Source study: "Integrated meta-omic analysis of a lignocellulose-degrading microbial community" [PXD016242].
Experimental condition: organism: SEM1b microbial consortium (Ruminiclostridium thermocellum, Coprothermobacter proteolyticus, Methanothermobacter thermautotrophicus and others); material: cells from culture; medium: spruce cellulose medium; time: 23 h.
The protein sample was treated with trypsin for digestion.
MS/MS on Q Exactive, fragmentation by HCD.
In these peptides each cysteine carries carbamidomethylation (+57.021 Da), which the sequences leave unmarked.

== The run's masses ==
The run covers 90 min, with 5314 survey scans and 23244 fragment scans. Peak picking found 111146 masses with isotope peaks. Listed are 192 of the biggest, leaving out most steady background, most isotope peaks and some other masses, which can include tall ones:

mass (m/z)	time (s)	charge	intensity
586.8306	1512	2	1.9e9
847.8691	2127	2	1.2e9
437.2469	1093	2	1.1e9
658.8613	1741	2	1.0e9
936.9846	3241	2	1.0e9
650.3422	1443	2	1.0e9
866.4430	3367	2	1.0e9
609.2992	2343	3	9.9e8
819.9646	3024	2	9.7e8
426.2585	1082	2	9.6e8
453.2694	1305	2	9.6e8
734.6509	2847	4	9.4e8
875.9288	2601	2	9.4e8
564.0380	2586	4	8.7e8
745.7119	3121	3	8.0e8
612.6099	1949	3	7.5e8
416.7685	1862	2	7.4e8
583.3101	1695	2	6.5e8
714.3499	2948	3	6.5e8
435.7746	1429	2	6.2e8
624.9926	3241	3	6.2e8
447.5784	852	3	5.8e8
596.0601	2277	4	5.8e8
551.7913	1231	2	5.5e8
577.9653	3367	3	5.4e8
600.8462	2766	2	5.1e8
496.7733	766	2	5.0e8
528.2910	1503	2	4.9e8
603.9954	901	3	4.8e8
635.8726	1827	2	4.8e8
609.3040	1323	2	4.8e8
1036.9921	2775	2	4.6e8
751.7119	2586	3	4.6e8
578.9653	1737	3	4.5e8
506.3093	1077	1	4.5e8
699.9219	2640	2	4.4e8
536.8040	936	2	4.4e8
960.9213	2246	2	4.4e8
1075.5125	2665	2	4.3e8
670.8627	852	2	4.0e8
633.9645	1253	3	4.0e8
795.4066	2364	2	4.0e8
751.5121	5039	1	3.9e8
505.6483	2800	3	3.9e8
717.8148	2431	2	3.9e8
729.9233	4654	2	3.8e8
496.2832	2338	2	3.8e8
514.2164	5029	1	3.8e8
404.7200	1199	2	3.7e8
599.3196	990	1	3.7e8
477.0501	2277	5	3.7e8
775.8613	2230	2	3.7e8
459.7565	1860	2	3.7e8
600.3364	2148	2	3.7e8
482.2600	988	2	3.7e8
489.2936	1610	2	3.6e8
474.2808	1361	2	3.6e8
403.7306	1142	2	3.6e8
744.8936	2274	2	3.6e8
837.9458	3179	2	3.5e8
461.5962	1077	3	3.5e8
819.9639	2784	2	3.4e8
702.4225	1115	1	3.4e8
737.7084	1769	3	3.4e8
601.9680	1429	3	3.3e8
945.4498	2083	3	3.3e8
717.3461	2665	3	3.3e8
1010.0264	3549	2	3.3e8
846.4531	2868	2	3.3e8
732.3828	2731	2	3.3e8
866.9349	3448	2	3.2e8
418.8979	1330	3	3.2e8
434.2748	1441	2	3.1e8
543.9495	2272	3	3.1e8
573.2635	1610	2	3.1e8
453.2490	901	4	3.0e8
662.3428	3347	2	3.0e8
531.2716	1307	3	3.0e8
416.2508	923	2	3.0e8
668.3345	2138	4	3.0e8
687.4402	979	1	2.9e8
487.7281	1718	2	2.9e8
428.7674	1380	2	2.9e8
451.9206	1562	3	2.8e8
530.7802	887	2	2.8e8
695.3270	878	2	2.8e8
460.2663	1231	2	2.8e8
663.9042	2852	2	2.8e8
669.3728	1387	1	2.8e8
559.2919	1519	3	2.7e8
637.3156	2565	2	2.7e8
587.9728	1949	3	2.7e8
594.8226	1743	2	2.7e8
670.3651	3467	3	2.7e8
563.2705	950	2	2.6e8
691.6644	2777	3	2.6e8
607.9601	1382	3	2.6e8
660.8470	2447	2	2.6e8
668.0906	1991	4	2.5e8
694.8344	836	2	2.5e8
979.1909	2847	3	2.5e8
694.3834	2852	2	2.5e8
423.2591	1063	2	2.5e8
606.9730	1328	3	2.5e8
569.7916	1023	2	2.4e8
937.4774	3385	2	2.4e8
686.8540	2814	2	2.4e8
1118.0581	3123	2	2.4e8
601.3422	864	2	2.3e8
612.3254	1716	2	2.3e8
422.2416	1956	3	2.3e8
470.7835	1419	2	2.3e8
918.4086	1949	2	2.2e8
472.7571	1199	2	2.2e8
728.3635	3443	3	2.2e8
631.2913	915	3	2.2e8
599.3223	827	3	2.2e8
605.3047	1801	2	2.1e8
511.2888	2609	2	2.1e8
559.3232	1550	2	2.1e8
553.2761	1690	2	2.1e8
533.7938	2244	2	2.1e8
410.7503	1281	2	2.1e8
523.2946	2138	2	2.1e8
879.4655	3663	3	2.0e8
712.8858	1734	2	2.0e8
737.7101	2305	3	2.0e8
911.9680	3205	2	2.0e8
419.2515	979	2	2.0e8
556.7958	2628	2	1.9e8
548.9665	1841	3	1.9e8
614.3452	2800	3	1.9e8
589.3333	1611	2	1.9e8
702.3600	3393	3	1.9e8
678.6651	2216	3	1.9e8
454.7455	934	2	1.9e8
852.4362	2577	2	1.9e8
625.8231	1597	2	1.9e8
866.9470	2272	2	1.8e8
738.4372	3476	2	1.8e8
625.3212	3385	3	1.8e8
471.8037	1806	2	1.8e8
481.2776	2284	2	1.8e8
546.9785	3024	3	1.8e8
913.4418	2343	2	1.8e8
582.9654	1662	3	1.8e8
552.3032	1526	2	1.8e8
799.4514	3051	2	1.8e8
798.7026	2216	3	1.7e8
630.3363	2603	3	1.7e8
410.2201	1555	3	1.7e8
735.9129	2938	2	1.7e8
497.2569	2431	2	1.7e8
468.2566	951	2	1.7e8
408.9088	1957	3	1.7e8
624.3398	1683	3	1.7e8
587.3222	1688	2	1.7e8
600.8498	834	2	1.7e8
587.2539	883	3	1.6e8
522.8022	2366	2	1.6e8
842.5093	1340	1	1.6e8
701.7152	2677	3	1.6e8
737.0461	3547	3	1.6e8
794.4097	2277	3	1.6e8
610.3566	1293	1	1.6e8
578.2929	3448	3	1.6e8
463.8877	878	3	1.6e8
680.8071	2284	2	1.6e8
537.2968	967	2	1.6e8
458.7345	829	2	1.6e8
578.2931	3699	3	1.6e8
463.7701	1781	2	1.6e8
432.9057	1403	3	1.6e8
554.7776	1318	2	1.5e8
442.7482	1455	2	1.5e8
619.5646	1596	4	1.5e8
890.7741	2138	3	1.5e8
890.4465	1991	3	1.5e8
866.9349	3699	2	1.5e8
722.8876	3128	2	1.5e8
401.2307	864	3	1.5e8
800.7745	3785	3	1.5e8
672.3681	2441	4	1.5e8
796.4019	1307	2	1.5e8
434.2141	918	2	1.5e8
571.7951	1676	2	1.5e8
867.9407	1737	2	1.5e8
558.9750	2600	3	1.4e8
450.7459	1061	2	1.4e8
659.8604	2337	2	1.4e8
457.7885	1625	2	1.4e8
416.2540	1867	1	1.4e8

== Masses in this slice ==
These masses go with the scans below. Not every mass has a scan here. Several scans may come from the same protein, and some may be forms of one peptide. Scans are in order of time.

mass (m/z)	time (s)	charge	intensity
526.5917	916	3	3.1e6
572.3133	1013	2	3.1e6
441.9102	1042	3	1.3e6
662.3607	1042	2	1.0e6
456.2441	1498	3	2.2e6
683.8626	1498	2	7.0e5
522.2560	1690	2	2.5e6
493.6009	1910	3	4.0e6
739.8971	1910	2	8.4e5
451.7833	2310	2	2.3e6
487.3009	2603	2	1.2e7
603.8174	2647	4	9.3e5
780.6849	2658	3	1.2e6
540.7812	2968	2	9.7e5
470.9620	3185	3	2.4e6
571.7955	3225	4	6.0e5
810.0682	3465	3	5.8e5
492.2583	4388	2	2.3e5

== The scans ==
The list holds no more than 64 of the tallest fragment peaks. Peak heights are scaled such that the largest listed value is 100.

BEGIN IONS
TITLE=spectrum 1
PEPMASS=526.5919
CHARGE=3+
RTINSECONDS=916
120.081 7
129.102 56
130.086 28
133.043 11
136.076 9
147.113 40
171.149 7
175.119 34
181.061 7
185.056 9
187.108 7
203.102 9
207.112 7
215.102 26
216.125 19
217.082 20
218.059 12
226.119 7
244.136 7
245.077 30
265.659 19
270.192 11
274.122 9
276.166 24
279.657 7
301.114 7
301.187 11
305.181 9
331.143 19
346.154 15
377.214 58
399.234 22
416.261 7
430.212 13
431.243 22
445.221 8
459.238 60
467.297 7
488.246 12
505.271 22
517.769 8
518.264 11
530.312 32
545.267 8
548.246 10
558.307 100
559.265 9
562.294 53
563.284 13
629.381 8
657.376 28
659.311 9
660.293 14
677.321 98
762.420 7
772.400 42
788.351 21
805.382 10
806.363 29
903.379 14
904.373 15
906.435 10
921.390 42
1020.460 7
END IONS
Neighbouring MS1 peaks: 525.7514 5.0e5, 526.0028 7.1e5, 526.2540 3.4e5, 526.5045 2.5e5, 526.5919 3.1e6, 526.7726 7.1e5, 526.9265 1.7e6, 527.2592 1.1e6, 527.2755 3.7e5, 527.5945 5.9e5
Ions assigned:
120.081,imm(F)
129.102,y1-18
130.086,y1-17
147.113,y1
562.294,b5
659.311,y11^2
677.321,b6
772.400,y6
788.351,b7-18
806.363,b7
Hits:
1. M[Oxidation]LTTVDEVLDFIK, carrying a potassium ion in place of a proton (+37.956 Da) at an undetermined site (long shot)
Source protein: glutamine synthetase (Cst_c17800, L7VKV0, Thermoclostridium stercorarium), if the peptide is right

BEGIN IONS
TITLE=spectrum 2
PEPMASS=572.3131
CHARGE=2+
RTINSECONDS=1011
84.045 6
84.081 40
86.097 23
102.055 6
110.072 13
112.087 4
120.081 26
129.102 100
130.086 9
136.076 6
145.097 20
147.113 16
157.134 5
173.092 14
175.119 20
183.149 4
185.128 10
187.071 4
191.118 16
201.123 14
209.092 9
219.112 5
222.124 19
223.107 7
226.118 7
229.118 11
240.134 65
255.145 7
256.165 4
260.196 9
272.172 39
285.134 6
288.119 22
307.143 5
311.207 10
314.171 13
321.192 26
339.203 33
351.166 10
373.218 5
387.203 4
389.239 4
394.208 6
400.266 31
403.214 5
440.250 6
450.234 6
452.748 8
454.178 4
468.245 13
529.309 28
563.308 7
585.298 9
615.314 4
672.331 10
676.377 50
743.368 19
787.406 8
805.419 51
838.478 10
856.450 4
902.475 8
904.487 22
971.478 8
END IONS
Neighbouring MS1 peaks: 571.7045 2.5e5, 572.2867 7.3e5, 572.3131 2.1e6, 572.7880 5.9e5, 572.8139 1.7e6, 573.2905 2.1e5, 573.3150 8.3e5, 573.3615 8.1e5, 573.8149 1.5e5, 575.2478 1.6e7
Ions assigned:
84.045,a1
84.081,imm(K-17)
102.055,imm(E)
112.087,imm(R-17)
120.081,imm(F)
175.119,y1
201.123,internal-VE-28
222.124,b2-18
223.107,b2-17
229.118,internal-VE
240.134,b2
255.145,y2-17
272.172,y2
311.207,a3
321.192,b3-18
339.203,b3
394.208,y6-18^2
400.266,y3
403.214,y6^2
440.250,a4
450.234,b4-18
452.748,y7^2
468.245,b4
529.309,y4
563.308,precursor-18^2
615.314,b5
676.377,y5
787.406,y6-18
805.419,y6
904.487,y7
Hits:
1. [Gln->pyro-Glu]-QKVEFEKPR (near certain)
Source protein: ATP phosphoribosyltransferase regulatory subunit (hisZ, A3DJE9, Acetivibrio thermocellus)

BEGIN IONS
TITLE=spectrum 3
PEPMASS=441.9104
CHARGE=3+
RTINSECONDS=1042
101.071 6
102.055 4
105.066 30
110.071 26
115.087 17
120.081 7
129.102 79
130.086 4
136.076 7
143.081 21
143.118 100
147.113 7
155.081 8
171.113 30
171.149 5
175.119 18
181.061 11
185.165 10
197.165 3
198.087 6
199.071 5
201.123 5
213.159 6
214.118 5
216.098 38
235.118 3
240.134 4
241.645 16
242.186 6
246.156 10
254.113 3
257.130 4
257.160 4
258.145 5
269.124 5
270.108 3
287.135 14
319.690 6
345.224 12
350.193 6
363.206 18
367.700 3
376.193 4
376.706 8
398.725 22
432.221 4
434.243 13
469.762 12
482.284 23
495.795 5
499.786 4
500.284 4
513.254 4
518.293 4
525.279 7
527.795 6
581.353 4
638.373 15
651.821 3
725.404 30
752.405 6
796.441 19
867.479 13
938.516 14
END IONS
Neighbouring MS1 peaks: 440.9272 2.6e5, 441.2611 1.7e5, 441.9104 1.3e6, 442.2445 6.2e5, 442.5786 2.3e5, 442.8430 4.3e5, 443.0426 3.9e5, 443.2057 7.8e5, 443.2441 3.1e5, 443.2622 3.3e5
Ions assigned:
101.071,imm(Q)
110.071,imm(H)
115.087,internal-AA-28
143.081,internal-AA
143.118,a2
171.113,b2
175.119,y1
198.087,internal-SQ-18
201.123,internal-LS
214.118,internal-AAA
216.098,internal-SQ
240.134,b3-18
241.645,y4^2
246.156,y2
258.145,b3
269.124,internal-SQA-18
287.135,internal-SQA
319.690,y6^2
345.224,y3
363.206,y7^2
398.725,y8^2
434.243,y9^2
469.762,y10^2
482.284,y4
525.279,y11-17^2
581.353,y5
638.373,y6
725.404,y7
796.441,y8
867.479,y9
938.516,y10
Hits:
1. GLSQAAASGVHVAR (near certain)
Source protein: FAD dependent pyridine nucleotide-disulfide oxidoreductase family protein (Cst_c24490, L7VRY4, Thermoclostridium stercorarium)

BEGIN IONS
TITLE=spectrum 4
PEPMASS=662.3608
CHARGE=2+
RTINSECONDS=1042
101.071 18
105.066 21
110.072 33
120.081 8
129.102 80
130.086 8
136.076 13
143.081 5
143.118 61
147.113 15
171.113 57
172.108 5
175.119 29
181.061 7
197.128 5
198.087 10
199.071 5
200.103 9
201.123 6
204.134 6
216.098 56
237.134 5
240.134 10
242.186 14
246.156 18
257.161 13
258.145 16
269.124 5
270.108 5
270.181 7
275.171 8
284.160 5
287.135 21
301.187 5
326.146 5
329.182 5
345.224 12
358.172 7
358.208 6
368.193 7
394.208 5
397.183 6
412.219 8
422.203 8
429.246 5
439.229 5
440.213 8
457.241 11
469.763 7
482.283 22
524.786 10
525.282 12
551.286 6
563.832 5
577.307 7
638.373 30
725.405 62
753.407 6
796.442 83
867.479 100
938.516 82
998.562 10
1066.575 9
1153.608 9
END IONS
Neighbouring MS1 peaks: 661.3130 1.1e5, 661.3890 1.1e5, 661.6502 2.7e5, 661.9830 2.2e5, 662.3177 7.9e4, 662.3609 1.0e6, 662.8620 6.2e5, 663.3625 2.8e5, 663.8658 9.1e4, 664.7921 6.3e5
The same neutral mass as scan 3, at another charge and at about the same time. The peaks in common include that scan's y3, y4, y6, y7, y8, y9, y10 and y10^2.
Ions assigned:
101.071,imm(Q)
110.072,imm(H)
143.081,internal-AA
143.118,a2
171.113,b2
172.108,internal-QA-28
175.119,y1
198.087,internal-SQ-18
200.103,internal-QA
201.123,internal-LS
216.098,internal-SQ
237.134,internal-VH
240.134,b3-18
246.156,y2
258.145,b3
269.124,internal-SQA-18
287.135,internal-SQA
329.182,internal-LSQ
345.224,y3
358.172,internal-SQAA
368.193,b4-18
429.246,a5
439.229,b5-18
440.213,b5-17
457.241,b5
469.763,y10^2
482.283,y4
524.786,y11-18^2
525.282,y11-17^2
577.307,y12^2
638.373,y6
725.405,y7
796.442,y8
867.479,y9
938.516,y10
1066.575,y11
1153.608,y12
Hits:
1. GLSQAAASGVHVAR (near certain)
Source protein: FAD dependent pyridine nucleotide-disulfide oxidoreductase family protein (Cst_c24490, L7VRY4, Thermoclostridium stercorarium)

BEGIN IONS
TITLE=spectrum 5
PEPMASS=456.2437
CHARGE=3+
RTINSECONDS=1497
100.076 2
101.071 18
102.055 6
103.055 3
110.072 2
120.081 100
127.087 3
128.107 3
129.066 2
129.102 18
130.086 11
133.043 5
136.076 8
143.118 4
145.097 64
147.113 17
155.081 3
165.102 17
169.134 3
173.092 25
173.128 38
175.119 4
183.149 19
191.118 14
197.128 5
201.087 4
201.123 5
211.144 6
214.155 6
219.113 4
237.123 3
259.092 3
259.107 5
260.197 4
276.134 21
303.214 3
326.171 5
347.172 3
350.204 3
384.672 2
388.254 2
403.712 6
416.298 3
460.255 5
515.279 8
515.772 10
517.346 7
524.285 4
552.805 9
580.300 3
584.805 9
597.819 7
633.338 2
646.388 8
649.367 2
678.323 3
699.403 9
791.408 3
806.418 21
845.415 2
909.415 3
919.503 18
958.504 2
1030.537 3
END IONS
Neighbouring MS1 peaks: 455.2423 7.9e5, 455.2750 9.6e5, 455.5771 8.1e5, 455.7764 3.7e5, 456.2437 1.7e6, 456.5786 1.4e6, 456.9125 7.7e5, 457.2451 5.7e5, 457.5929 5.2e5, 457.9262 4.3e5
Ions assigned:
101.071,imm(Q)
102.055,imm(E)
120.081,imm(F)
129.102,y1-18
130.086,y1-17
133.043,imm(C(cam))
145.097,a2
147.113,y1
155.081,b2-18
173.092,b2
191.118,internal-AF-28
219.113,internal-AF
276.134,internal-FQ
303.214,y2
347.172,internal-AFQ
403.712,y6^2
416.298,y3
460.255,y7^2
515.279,y8-18^2
515.772,y8-17^2
517.346,y4
524.285,y8^2
597.819,y9^2
633.338,y10^2
646.388,y5
806.418,y6
919.503,y7
1030.537,y8-17
Hits:
1. TAFQICETLRK (near certain)
Source protein: ATP phosphoribosyltransferase regulatory subunit (hisZ, A3DJE9, Acetivibrio thermocellus)

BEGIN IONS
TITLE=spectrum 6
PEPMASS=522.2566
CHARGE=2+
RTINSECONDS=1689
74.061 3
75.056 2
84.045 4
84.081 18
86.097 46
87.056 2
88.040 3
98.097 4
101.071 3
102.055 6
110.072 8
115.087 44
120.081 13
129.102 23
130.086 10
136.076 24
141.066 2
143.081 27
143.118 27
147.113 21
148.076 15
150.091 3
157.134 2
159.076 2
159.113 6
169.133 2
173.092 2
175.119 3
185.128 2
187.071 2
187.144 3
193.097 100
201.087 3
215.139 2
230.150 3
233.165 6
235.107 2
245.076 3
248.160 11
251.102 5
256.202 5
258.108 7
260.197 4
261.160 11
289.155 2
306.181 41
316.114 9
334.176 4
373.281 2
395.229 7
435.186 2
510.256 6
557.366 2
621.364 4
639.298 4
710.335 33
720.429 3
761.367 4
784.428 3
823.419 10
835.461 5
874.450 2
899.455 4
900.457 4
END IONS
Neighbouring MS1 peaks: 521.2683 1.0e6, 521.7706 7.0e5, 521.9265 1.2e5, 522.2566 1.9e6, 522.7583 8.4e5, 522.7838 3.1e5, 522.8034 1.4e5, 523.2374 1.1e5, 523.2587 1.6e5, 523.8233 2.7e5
Ions assigned:
84.045,imm(E-18)
84.081,imm(K-17)
86.097,imm(L/I)
101.071,a1
102.055,imm(E)
120.081,imm(F)
129.102,y1-18
130.086,y1-17
136.076,imm(Y)
147.113,y1
510.256,y4
639.298,y5
Hits:
1. QIYEFSEK (toss-up)
Source protein: YjjI family glycine radical enzyme (Cthe_1577, A3DFS4, Acetivibrio thermocellus), if the peptide is right
Probable co-eluting peptide: AADYTM[Oxidation]LIK (2+), giving b2 143.081, b3 258.108, y2 260.197, y3 373.281, y5 621.364, y6 784.428, y7 899.455

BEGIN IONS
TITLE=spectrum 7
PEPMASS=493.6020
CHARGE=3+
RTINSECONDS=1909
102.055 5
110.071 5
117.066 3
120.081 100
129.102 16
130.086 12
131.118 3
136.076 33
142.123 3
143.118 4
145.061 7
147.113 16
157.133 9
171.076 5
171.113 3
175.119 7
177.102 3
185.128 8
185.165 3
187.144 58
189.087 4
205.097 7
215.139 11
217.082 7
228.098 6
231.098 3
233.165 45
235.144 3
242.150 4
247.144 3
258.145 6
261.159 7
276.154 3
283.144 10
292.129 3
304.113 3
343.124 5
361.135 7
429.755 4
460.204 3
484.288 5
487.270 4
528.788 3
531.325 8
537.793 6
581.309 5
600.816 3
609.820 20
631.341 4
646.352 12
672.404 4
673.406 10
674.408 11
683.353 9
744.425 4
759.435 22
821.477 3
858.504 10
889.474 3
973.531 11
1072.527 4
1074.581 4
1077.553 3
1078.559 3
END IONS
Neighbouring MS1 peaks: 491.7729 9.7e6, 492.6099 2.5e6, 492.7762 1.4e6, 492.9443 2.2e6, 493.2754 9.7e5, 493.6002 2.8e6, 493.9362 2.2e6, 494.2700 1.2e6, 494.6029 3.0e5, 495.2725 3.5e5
Ions assigned:
102.055,imm(E)
117.066,internal-GS-28
120.081,imm(F)
129.102,y1-18
130.086,y1-17
145.061,internal-GS
147.113,y1
171.076,internal-ST-18
177.102,internal-FG-28
189.087,internal-ST
205.097,internal-FG
217.082,internal-TD
233.165,a2
258.145,y2-18
261.159,b2
276.154,y2
292.129,internal-FGS
304.113,internal-STD
361.135,internal-GSTD
429.755,y7^2
484.288,internal-VIDR
487.270,y8^2
528.788,y9-18^2
531.325,y4
537.793,y9^2
581.309,y10^2
600.816,y11-18^2
609.820,y11^2
646.352,y5
683.353,y12^2
759.435,y6
858.504,y7
973.531,y8
1074.581,y9
Hits:
1. LFGSTDVIDRVEK (near certain)
Source protein: ATP phosphoribosyltransferase regulatory subunit (hisZ, A3DJE9, Acetivibrio thermocellus)

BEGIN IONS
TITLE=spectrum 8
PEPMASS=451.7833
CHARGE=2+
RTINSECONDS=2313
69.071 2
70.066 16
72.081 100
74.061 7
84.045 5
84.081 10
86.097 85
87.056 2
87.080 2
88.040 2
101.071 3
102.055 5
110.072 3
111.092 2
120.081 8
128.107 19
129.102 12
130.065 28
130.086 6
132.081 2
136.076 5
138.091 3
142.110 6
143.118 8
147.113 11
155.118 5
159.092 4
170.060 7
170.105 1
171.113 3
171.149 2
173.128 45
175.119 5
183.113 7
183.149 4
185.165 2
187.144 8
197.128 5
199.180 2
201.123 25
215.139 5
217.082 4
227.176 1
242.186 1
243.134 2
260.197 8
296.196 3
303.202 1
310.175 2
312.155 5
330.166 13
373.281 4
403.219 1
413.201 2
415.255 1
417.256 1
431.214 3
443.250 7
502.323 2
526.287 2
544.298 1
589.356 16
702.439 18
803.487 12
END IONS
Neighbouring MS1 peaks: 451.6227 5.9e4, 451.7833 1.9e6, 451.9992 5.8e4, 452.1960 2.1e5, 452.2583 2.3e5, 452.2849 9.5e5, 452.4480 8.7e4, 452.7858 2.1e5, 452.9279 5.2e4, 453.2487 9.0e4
Ions assigned:
72.081,imm(V)
74.061,imm(T)
84.045,imm(E-18)
84.081,imm(K-17)
86.097,imm(L/I)
102.055,imm(E)
129.102,y1-18
130.086,y1-17
147.113,y1
173.128,a2
183.113,b2-18
187.144,internal-TI-28
197.128,internal-TI-18
199.180,internal-LL-28
201.123,b2
215.139,internal-TI
217.082,internal-SE
227.176,internal-LL
242.186,y2-18
243.134,internal-EL
260.197,y2
296.196,b3-18
312.155,internal-ISE-18
330.166,internal-ISE
373.281,y3
431.214,internal-TISE
443.250,internal-ISEL
502.323,y4
589.356,y5
702.439,y6
803.487,y7
Hits:
1. VTISELLK (near certain)
Source protein: ATP phosphoribosyltransferase regulatory subunit (hisZ, A3DJE9, Acetivibrio thermocellus)

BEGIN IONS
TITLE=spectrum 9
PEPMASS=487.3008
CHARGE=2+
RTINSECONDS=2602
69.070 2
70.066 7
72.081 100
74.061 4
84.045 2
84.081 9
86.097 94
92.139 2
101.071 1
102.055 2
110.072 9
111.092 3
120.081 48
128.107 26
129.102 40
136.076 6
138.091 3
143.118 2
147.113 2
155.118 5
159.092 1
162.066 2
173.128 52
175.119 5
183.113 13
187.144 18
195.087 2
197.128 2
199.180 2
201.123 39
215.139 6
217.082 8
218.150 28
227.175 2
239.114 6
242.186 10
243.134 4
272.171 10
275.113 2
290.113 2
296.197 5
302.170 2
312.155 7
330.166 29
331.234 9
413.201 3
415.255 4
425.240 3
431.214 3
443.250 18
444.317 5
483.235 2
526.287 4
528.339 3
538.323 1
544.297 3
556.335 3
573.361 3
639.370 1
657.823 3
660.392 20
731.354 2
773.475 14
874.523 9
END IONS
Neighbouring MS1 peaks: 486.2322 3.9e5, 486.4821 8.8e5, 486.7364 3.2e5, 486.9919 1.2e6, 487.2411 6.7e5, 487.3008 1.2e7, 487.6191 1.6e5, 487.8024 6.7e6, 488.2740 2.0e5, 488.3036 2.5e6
Against scan 8, the neutral mass is about 71.03 Da heavier. The peaks in common include scan 8's b2. Moved by the same mass: scan 8's y1 to 218.150 (y2 here), y2 to 331.234 (y3 here), y3 to 444.317 (y4 here), y4 to 573.361 (y5 here), y5 to 660.392 (y6 here).
Ions assigned:
72.081,imm(V)
74.061,imm(T)
84.045,imm(E-18)
84.081,imm(K-17)
86.097,imm(L/I)
102.055,imm(E)
173.128,a2
183.113,b2-18
187.144,internal-TI-28
197.128,internal-TI-18
199.180,internal-LL-28
201.123,b2
215.139,internal-TI
217.082,internal-SE
218.150,y2
227.175,internal-LL
242.186,internal-LK
243.134,internal-EL
296.197,b3-18
302.170,internal-TIS
312.155,internal-ISE-18
330.166,internal-ISE
331.234,y3
431.214,internal-TISE
443.250,internal-ISEL
444.317,y4
556.335,y5-17
573.361,y5
660.392,y6
773.475,y7
874.523,y8
Hits:
1. VTISELLKA (near certain)
Source protein: ATP phosphoribosyltransferase regulatory subunit (hisZ, A3DJE9, Acetivibrio thermocellus)

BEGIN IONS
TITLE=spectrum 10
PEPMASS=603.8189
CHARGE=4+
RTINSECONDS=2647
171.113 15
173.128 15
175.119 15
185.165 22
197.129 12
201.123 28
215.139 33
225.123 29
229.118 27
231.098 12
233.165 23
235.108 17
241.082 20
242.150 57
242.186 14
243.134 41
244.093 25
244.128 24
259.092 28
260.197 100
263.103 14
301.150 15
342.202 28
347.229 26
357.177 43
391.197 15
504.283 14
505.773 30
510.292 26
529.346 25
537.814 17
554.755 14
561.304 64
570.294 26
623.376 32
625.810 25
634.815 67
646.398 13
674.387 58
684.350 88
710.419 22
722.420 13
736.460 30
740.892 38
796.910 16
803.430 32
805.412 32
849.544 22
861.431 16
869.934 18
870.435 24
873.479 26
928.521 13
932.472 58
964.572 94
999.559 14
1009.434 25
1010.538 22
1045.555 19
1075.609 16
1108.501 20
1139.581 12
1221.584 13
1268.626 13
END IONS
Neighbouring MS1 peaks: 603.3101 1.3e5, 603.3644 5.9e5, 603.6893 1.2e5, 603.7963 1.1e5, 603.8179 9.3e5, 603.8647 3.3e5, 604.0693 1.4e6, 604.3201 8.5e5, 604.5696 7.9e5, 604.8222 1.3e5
Ions assigned:
171.113,internal-LG
201.123,internal-VE-28
215.139,internal-IE-28
225.123,internal-IE-18
229.118,internal-VE
231.098,internal-EE-28
235.108,internal-DF-28
241.082,internal-EE-18
242.186,y2-18
243.134,internal-IE
244.128,b2
259.092,internal-EE
260.197,y2
263.103,internal-DF
342.202,internal-ELV
391.197,b3
504.283,b4
505.773,y8^2
561.304,b5
570.294,y9^2
625.810,y10-18^2
634.815,y10^2
674.387,b6
684.350,y11^2
740.892,y12^2
803.430,b7
805.412,y13^2
869.934,y14^2
870.435,y14^2 13C
873.479,y7
932.472,b8
1010.538,y8
1045.555,b9
1139.581,y9
1268.626,y10
Hits:
1. KDFLGIEELVEEHNIRDDLK (near certain)
Source protein: ATP phosphoribosyltransferase regulatory subunit (hisZ, A3DJE9, Acetivibrio thermocellus)

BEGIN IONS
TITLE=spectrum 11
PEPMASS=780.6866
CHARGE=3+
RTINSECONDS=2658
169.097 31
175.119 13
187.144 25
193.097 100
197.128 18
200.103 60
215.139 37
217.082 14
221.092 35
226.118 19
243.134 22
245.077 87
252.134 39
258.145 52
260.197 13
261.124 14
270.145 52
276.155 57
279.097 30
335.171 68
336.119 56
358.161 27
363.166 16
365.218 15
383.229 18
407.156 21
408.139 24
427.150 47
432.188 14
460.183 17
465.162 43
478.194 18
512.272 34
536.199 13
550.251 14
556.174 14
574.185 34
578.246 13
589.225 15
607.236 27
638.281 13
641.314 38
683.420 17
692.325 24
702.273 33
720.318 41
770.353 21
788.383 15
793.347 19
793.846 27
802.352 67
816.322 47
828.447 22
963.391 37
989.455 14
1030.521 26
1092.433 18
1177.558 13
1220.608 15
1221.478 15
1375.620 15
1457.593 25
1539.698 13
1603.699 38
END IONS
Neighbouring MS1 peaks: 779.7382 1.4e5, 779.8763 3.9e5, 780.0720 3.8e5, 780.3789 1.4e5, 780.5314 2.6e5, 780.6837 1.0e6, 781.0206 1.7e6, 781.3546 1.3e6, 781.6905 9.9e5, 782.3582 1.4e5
Ions assigned: none
Hits: unidentified

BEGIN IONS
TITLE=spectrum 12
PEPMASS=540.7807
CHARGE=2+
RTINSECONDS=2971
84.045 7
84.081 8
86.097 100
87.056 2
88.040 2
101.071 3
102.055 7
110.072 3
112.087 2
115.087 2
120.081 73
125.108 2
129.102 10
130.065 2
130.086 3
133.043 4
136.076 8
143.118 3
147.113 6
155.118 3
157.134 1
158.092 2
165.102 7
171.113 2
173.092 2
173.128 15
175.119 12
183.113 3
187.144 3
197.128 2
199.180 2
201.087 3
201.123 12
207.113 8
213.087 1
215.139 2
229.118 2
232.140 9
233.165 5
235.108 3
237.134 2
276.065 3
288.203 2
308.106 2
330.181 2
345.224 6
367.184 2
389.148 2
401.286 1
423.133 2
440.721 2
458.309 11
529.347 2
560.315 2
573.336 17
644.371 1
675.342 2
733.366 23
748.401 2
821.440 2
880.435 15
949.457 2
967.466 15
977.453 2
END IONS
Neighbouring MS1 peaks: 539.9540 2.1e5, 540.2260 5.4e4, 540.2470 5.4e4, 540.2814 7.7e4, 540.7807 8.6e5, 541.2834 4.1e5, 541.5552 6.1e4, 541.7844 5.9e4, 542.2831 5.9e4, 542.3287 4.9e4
Ions assigned:
86.097,imm(L/I)
88.040,imm(D)
112.087,imm(R-17)
120.081,imm(F)
133.043,imm(C(cam))
143.118,internal-LG-28
158.092,y1-17
171.113,internal-LG
173.128,a2
175.119,y1
183.113,b2-18
201.123,b2
207.113,internal-SF-28
229.118,internal-DL
232.140,y2
235.108,internal-SF
276.065,internal-CD
308.106,internal-FC
330.181,b3-18
345.224,y3
367.184,y6^2
389.148,internal-CDL
423.133,internal-FCD
440.721,y7^2
458.309,y4
573.336,y5
733.366,y6
880.435,y7
949.457,y8-18
967.466,y8
Hits:
1. LSFCDLLGR (near certain)
Source protein: glutamine synthetase (Cst_c17800, L7VKV0, Thermoclostridium stercorarium)

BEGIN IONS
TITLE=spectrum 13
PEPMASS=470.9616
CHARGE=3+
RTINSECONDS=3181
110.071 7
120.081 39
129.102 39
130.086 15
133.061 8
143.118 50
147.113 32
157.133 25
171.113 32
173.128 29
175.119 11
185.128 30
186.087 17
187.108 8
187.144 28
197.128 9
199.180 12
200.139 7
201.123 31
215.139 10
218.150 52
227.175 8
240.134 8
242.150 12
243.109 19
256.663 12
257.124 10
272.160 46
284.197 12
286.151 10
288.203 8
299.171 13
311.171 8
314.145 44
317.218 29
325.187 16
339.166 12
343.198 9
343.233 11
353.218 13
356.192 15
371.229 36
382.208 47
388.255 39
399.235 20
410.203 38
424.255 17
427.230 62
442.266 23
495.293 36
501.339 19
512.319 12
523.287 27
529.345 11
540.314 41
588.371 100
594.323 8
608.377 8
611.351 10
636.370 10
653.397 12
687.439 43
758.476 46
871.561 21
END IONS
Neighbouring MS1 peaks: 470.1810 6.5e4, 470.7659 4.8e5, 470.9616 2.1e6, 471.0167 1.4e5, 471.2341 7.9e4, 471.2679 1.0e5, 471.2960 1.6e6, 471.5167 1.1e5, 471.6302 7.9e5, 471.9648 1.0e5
Ions assigned: none
Hits: no reliable match

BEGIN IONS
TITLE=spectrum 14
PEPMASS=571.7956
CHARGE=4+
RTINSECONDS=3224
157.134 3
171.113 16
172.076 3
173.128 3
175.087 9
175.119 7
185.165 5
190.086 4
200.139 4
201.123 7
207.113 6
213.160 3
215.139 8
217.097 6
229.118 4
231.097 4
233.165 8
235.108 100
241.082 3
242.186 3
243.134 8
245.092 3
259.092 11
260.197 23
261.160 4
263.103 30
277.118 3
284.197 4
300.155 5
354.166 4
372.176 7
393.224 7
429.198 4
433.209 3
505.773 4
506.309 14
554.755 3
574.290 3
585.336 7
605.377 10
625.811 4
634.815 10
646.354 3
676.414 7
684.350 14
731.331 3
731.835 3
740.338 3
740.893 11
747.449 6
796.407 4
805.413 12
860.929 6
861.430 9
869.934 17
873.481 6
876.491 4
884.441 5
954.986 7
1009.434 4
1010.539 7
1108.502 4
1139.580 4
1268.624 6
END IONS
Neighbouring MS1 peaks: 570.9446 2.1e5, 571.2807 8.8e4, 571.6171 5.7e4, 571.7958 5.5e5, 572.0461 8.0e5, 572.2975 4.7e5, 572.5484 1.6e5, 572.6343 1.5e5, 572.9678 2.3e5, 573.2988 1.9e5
Compared with scan 10, the neutral mass is about 128.09 Da lighter. The peaks in common include that scan's y8^2, y9, y10, y10^2, y11^2, y12^2, y13^2 and y14^2. Moved by the same mass: scan 10's b3 to 263.103 (b2 here), b5 to 433.209 (b4 here).
Ions assigned:
171.113,internal-LG
185.165,internal-LV-28
201.123,internal-VE-28
213.160,internal-LV
215.139,internal-IE-28
229.118,internal-VE
231.097,internal-EE-28
233.165,internal-FL-28
235.108,a2
241.082,internal-EE-18
242.186,y2-18
243.134,internal-IE
245.092,b2-18
259.092,internal-EE
260.197,y2
261.160,internal-FL
263.103,b2
284.197,internal-LGI
300.155,internal-GIE
354.166,internal-IEE-18
372.176,internal-IEE
429.198,internal-GIEE
433.209,b4
505.773,y8^2
625.811,y10-18^2
634.815,y10^2
646.354,y5
684.350,y11^2
740.893,y12^2
796.407,y13-18^2
805.413,y13^2
860.929,y14-18^2
861.430,y14-18^2 13C
869.934,y14^2
873.481,y7
954.986,y16^2
1010.539,y8
1139.580,y9
1268.624,y10
Hits:
1. DFLGIEELVEEHNIRDDLK (near certain)
Source protein: ATP phosphoribosyltransferase regulatory subunit (hisZ, A3DJE9, Acetivibrio thermocellus)
Probable co-eluting peptide: AYGQSSVFEAAVIFAR (3+), giving y1 175.119, y3 393.224, y4 506.309, y5 605.377, y6 676.414, y7 747.449, y8 876.491

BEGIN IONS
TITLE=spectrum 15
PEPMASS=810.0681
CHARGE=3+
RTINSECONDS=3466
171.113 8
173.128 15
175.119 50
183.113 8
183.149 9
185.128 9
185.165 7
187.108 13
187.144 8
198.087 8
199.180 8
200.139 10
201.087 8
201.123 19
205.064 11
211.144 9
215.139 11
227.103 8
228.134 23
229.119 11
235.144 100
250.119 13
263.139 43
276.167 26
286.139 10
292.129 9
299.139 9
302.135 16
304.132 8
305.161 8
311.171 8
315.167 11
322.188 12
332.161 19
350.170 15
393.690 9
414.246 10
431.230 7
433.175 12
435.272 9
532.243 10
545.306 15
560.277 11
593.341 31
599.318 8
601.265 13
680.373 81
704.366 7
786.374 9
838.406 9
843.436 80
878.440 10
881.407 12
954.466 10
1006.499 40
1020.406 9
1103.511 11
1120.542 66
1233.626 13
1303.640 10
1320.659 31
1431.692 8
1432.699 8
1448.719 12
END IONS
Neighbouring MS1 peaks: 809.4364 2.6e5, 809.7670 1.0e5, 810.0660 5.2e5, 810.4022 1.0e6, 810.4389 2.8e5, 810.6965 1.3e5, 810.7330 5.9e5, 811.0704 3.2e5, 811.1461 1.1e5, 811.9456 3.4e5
Ions assigned:
171.113,internal-LG
173.128,internal-SL-28
175.119,y1
183.113,internal-SL-18
187.108,internal-VS
187.144,internal-TI-28
200.139,internal-VQ-28
201.123,internal-SL
205.064,internal-GM[Oxidation]
215.139,internal-TI
228.134,internal-VQ
229.119,internal-DL
235.144,a2
263.139,b2
286.139,internal-DLG
302.135,internal-SVD
304.132,internal-GM[Oxidation]V
305.161,y2-17
315.167,internal-VQS
322.188,y2
332.161,b3-18
350.170,b3
431.230,b4-18
433.175,internal-DLGM[Oxidation]
435.272,y3
593.341,y5
680.373,y6
843.436,y7
881.407,b8
1006.499,y8
1103.511,y9-17
1120.542,y9
1233.626,y10
1303.640,y11-17
1320.659,y11
1431.692,y12-17
1432.699,y12-17 13C
1448.719,y12
Hits:
1. YVSVDLGM[Oxidation]VQSLNYYSGTIFR (near certain)
Source protein: ATP phosphoribosyltransferase regulatory subunit (hisZ, A3DJE9, Acetivibrio thermocellus)

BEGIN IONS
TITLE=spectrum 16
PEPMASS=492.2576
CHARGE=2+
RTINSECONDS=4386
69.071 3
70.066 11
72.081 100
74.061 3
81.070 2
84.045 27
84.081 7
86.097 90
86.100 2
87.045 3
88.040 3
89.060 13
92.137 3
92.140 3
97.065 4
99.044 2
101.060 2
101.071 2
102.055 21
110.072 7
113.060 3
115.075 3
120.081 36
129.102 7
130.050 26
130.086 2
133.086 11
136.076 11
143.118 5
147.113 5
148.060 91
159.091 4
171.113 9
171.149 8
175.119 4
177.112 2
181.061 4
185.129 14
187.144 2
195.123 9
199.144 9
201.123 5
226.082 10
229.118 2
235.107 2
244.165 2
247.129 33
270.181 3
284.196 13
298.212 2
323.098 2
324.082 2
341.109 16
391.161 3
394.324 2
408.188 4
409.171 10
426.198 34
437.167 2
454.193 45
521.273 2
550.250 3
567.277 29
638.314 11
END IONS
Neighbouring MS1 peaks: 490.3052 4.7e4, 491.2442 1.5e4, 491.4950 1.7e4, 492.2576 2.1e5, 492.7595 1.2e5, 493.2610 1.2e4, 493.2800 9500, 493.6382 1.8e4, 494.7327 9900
Ions assigned:
72.081,imm(V)
84.045,a1
86.097,imm(L/I)
88.040,imm(D)
101.071,imm(Q)
102.055,imm(E)
130.050,y1-18
143.118,internal-AV-28
148.060,y1
171.113,internal-AV
171.149,internal-VV-28
185.129,internal-LA
199.144,internal-VV
226.082,b2
229.118,y2-18
247.129,y2
270.181,internal-AVV
284.196,internal-LAV
298.212,internal-ILA
323.098,b3-18
324.082,b3-17
341.109,b3
426.198,a4
437.167,b4-17
454.193,b4
550.250,b5-17
567.277,b5
638.314,b6
Hits:
1. [Gln->pyro-Glu]-QNDILAVVE (near certain)
Source protein: Co-chaperonin GroES (groES, P48223, Acetivibrio thermocellus)

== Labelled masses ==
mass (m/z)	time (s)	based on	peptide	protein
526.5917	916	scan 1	M[Oxidation]LTTVDEVLDFIK plus a potassium ion in place of a proton (+37.956 Da), site not determined (only a guess)	glutamine synthetase (L7VKV0), if the peptide is right
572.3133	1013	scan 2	[Gln->pyro-Glu]-QKVEFEKPR	hisZ
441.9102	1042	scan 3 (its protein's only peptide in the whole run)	GLSQAAASGVHVAR	FAD dependent pyridine nucleotide-disulfide oxidoreductase family protein (L7VRY4) (rests on one peptide)
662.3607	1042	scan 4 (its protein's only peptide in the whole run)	GLSQAAASGVHVAR	FAD dependent pyridine nucleotide-disulfide oxidoreductase family protein (L7VRY4) (rests on one peptide)
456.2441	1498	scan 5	TAFQICETLRK	hisZ
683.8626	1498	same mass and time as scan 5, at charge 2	TAFQICETLRK	hisZ
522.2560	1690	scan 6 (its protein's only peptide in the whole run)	QIYEFSEK (only a guess)	YjjI family glycine radical enzyme (A3DFS4), if the peptide is right (rests on one peptide)
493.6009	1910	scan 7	LFGSTDVIDRVEK	hisZ
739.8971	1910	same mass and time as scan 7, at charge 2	LFGSTDVIDRVEK	hisZ
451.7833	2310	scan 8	VTISELLK	hisZ
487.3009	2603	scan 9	VTISELLKA	hisZ
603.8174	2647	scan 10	KDFLGIEELVEEHNIRDDLK	hisZ
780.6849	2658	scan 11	unknown	-
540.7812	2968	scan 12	LSFCDLLGR	glutamine synthetase (L7VKV0)
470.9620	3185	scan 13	unknown	-
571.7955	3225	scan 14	DFLGIEELVEEHNIRDDLK	hisZ
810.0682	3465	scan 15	YVSVDLGM[Oxidation]VQSLNYYSGTIFR	hisZ
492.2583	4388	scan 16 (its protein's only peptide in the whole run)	[Gln->pyro-Glu]-QNDILAVVE	groES (rests on one peptide)

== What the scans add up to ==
- Scans 2, 5, 7, 8, 9, 10, 14 and 15: 8 peptides of ATP phosphoribosyltransferase regulatory subunit (hisZ, A3DJE9, Acetivibrio thermocellus). These scans cover residues 192-211, 220-232, 261-281, 327-335, 349-359 and 410-418 of its 418 residues.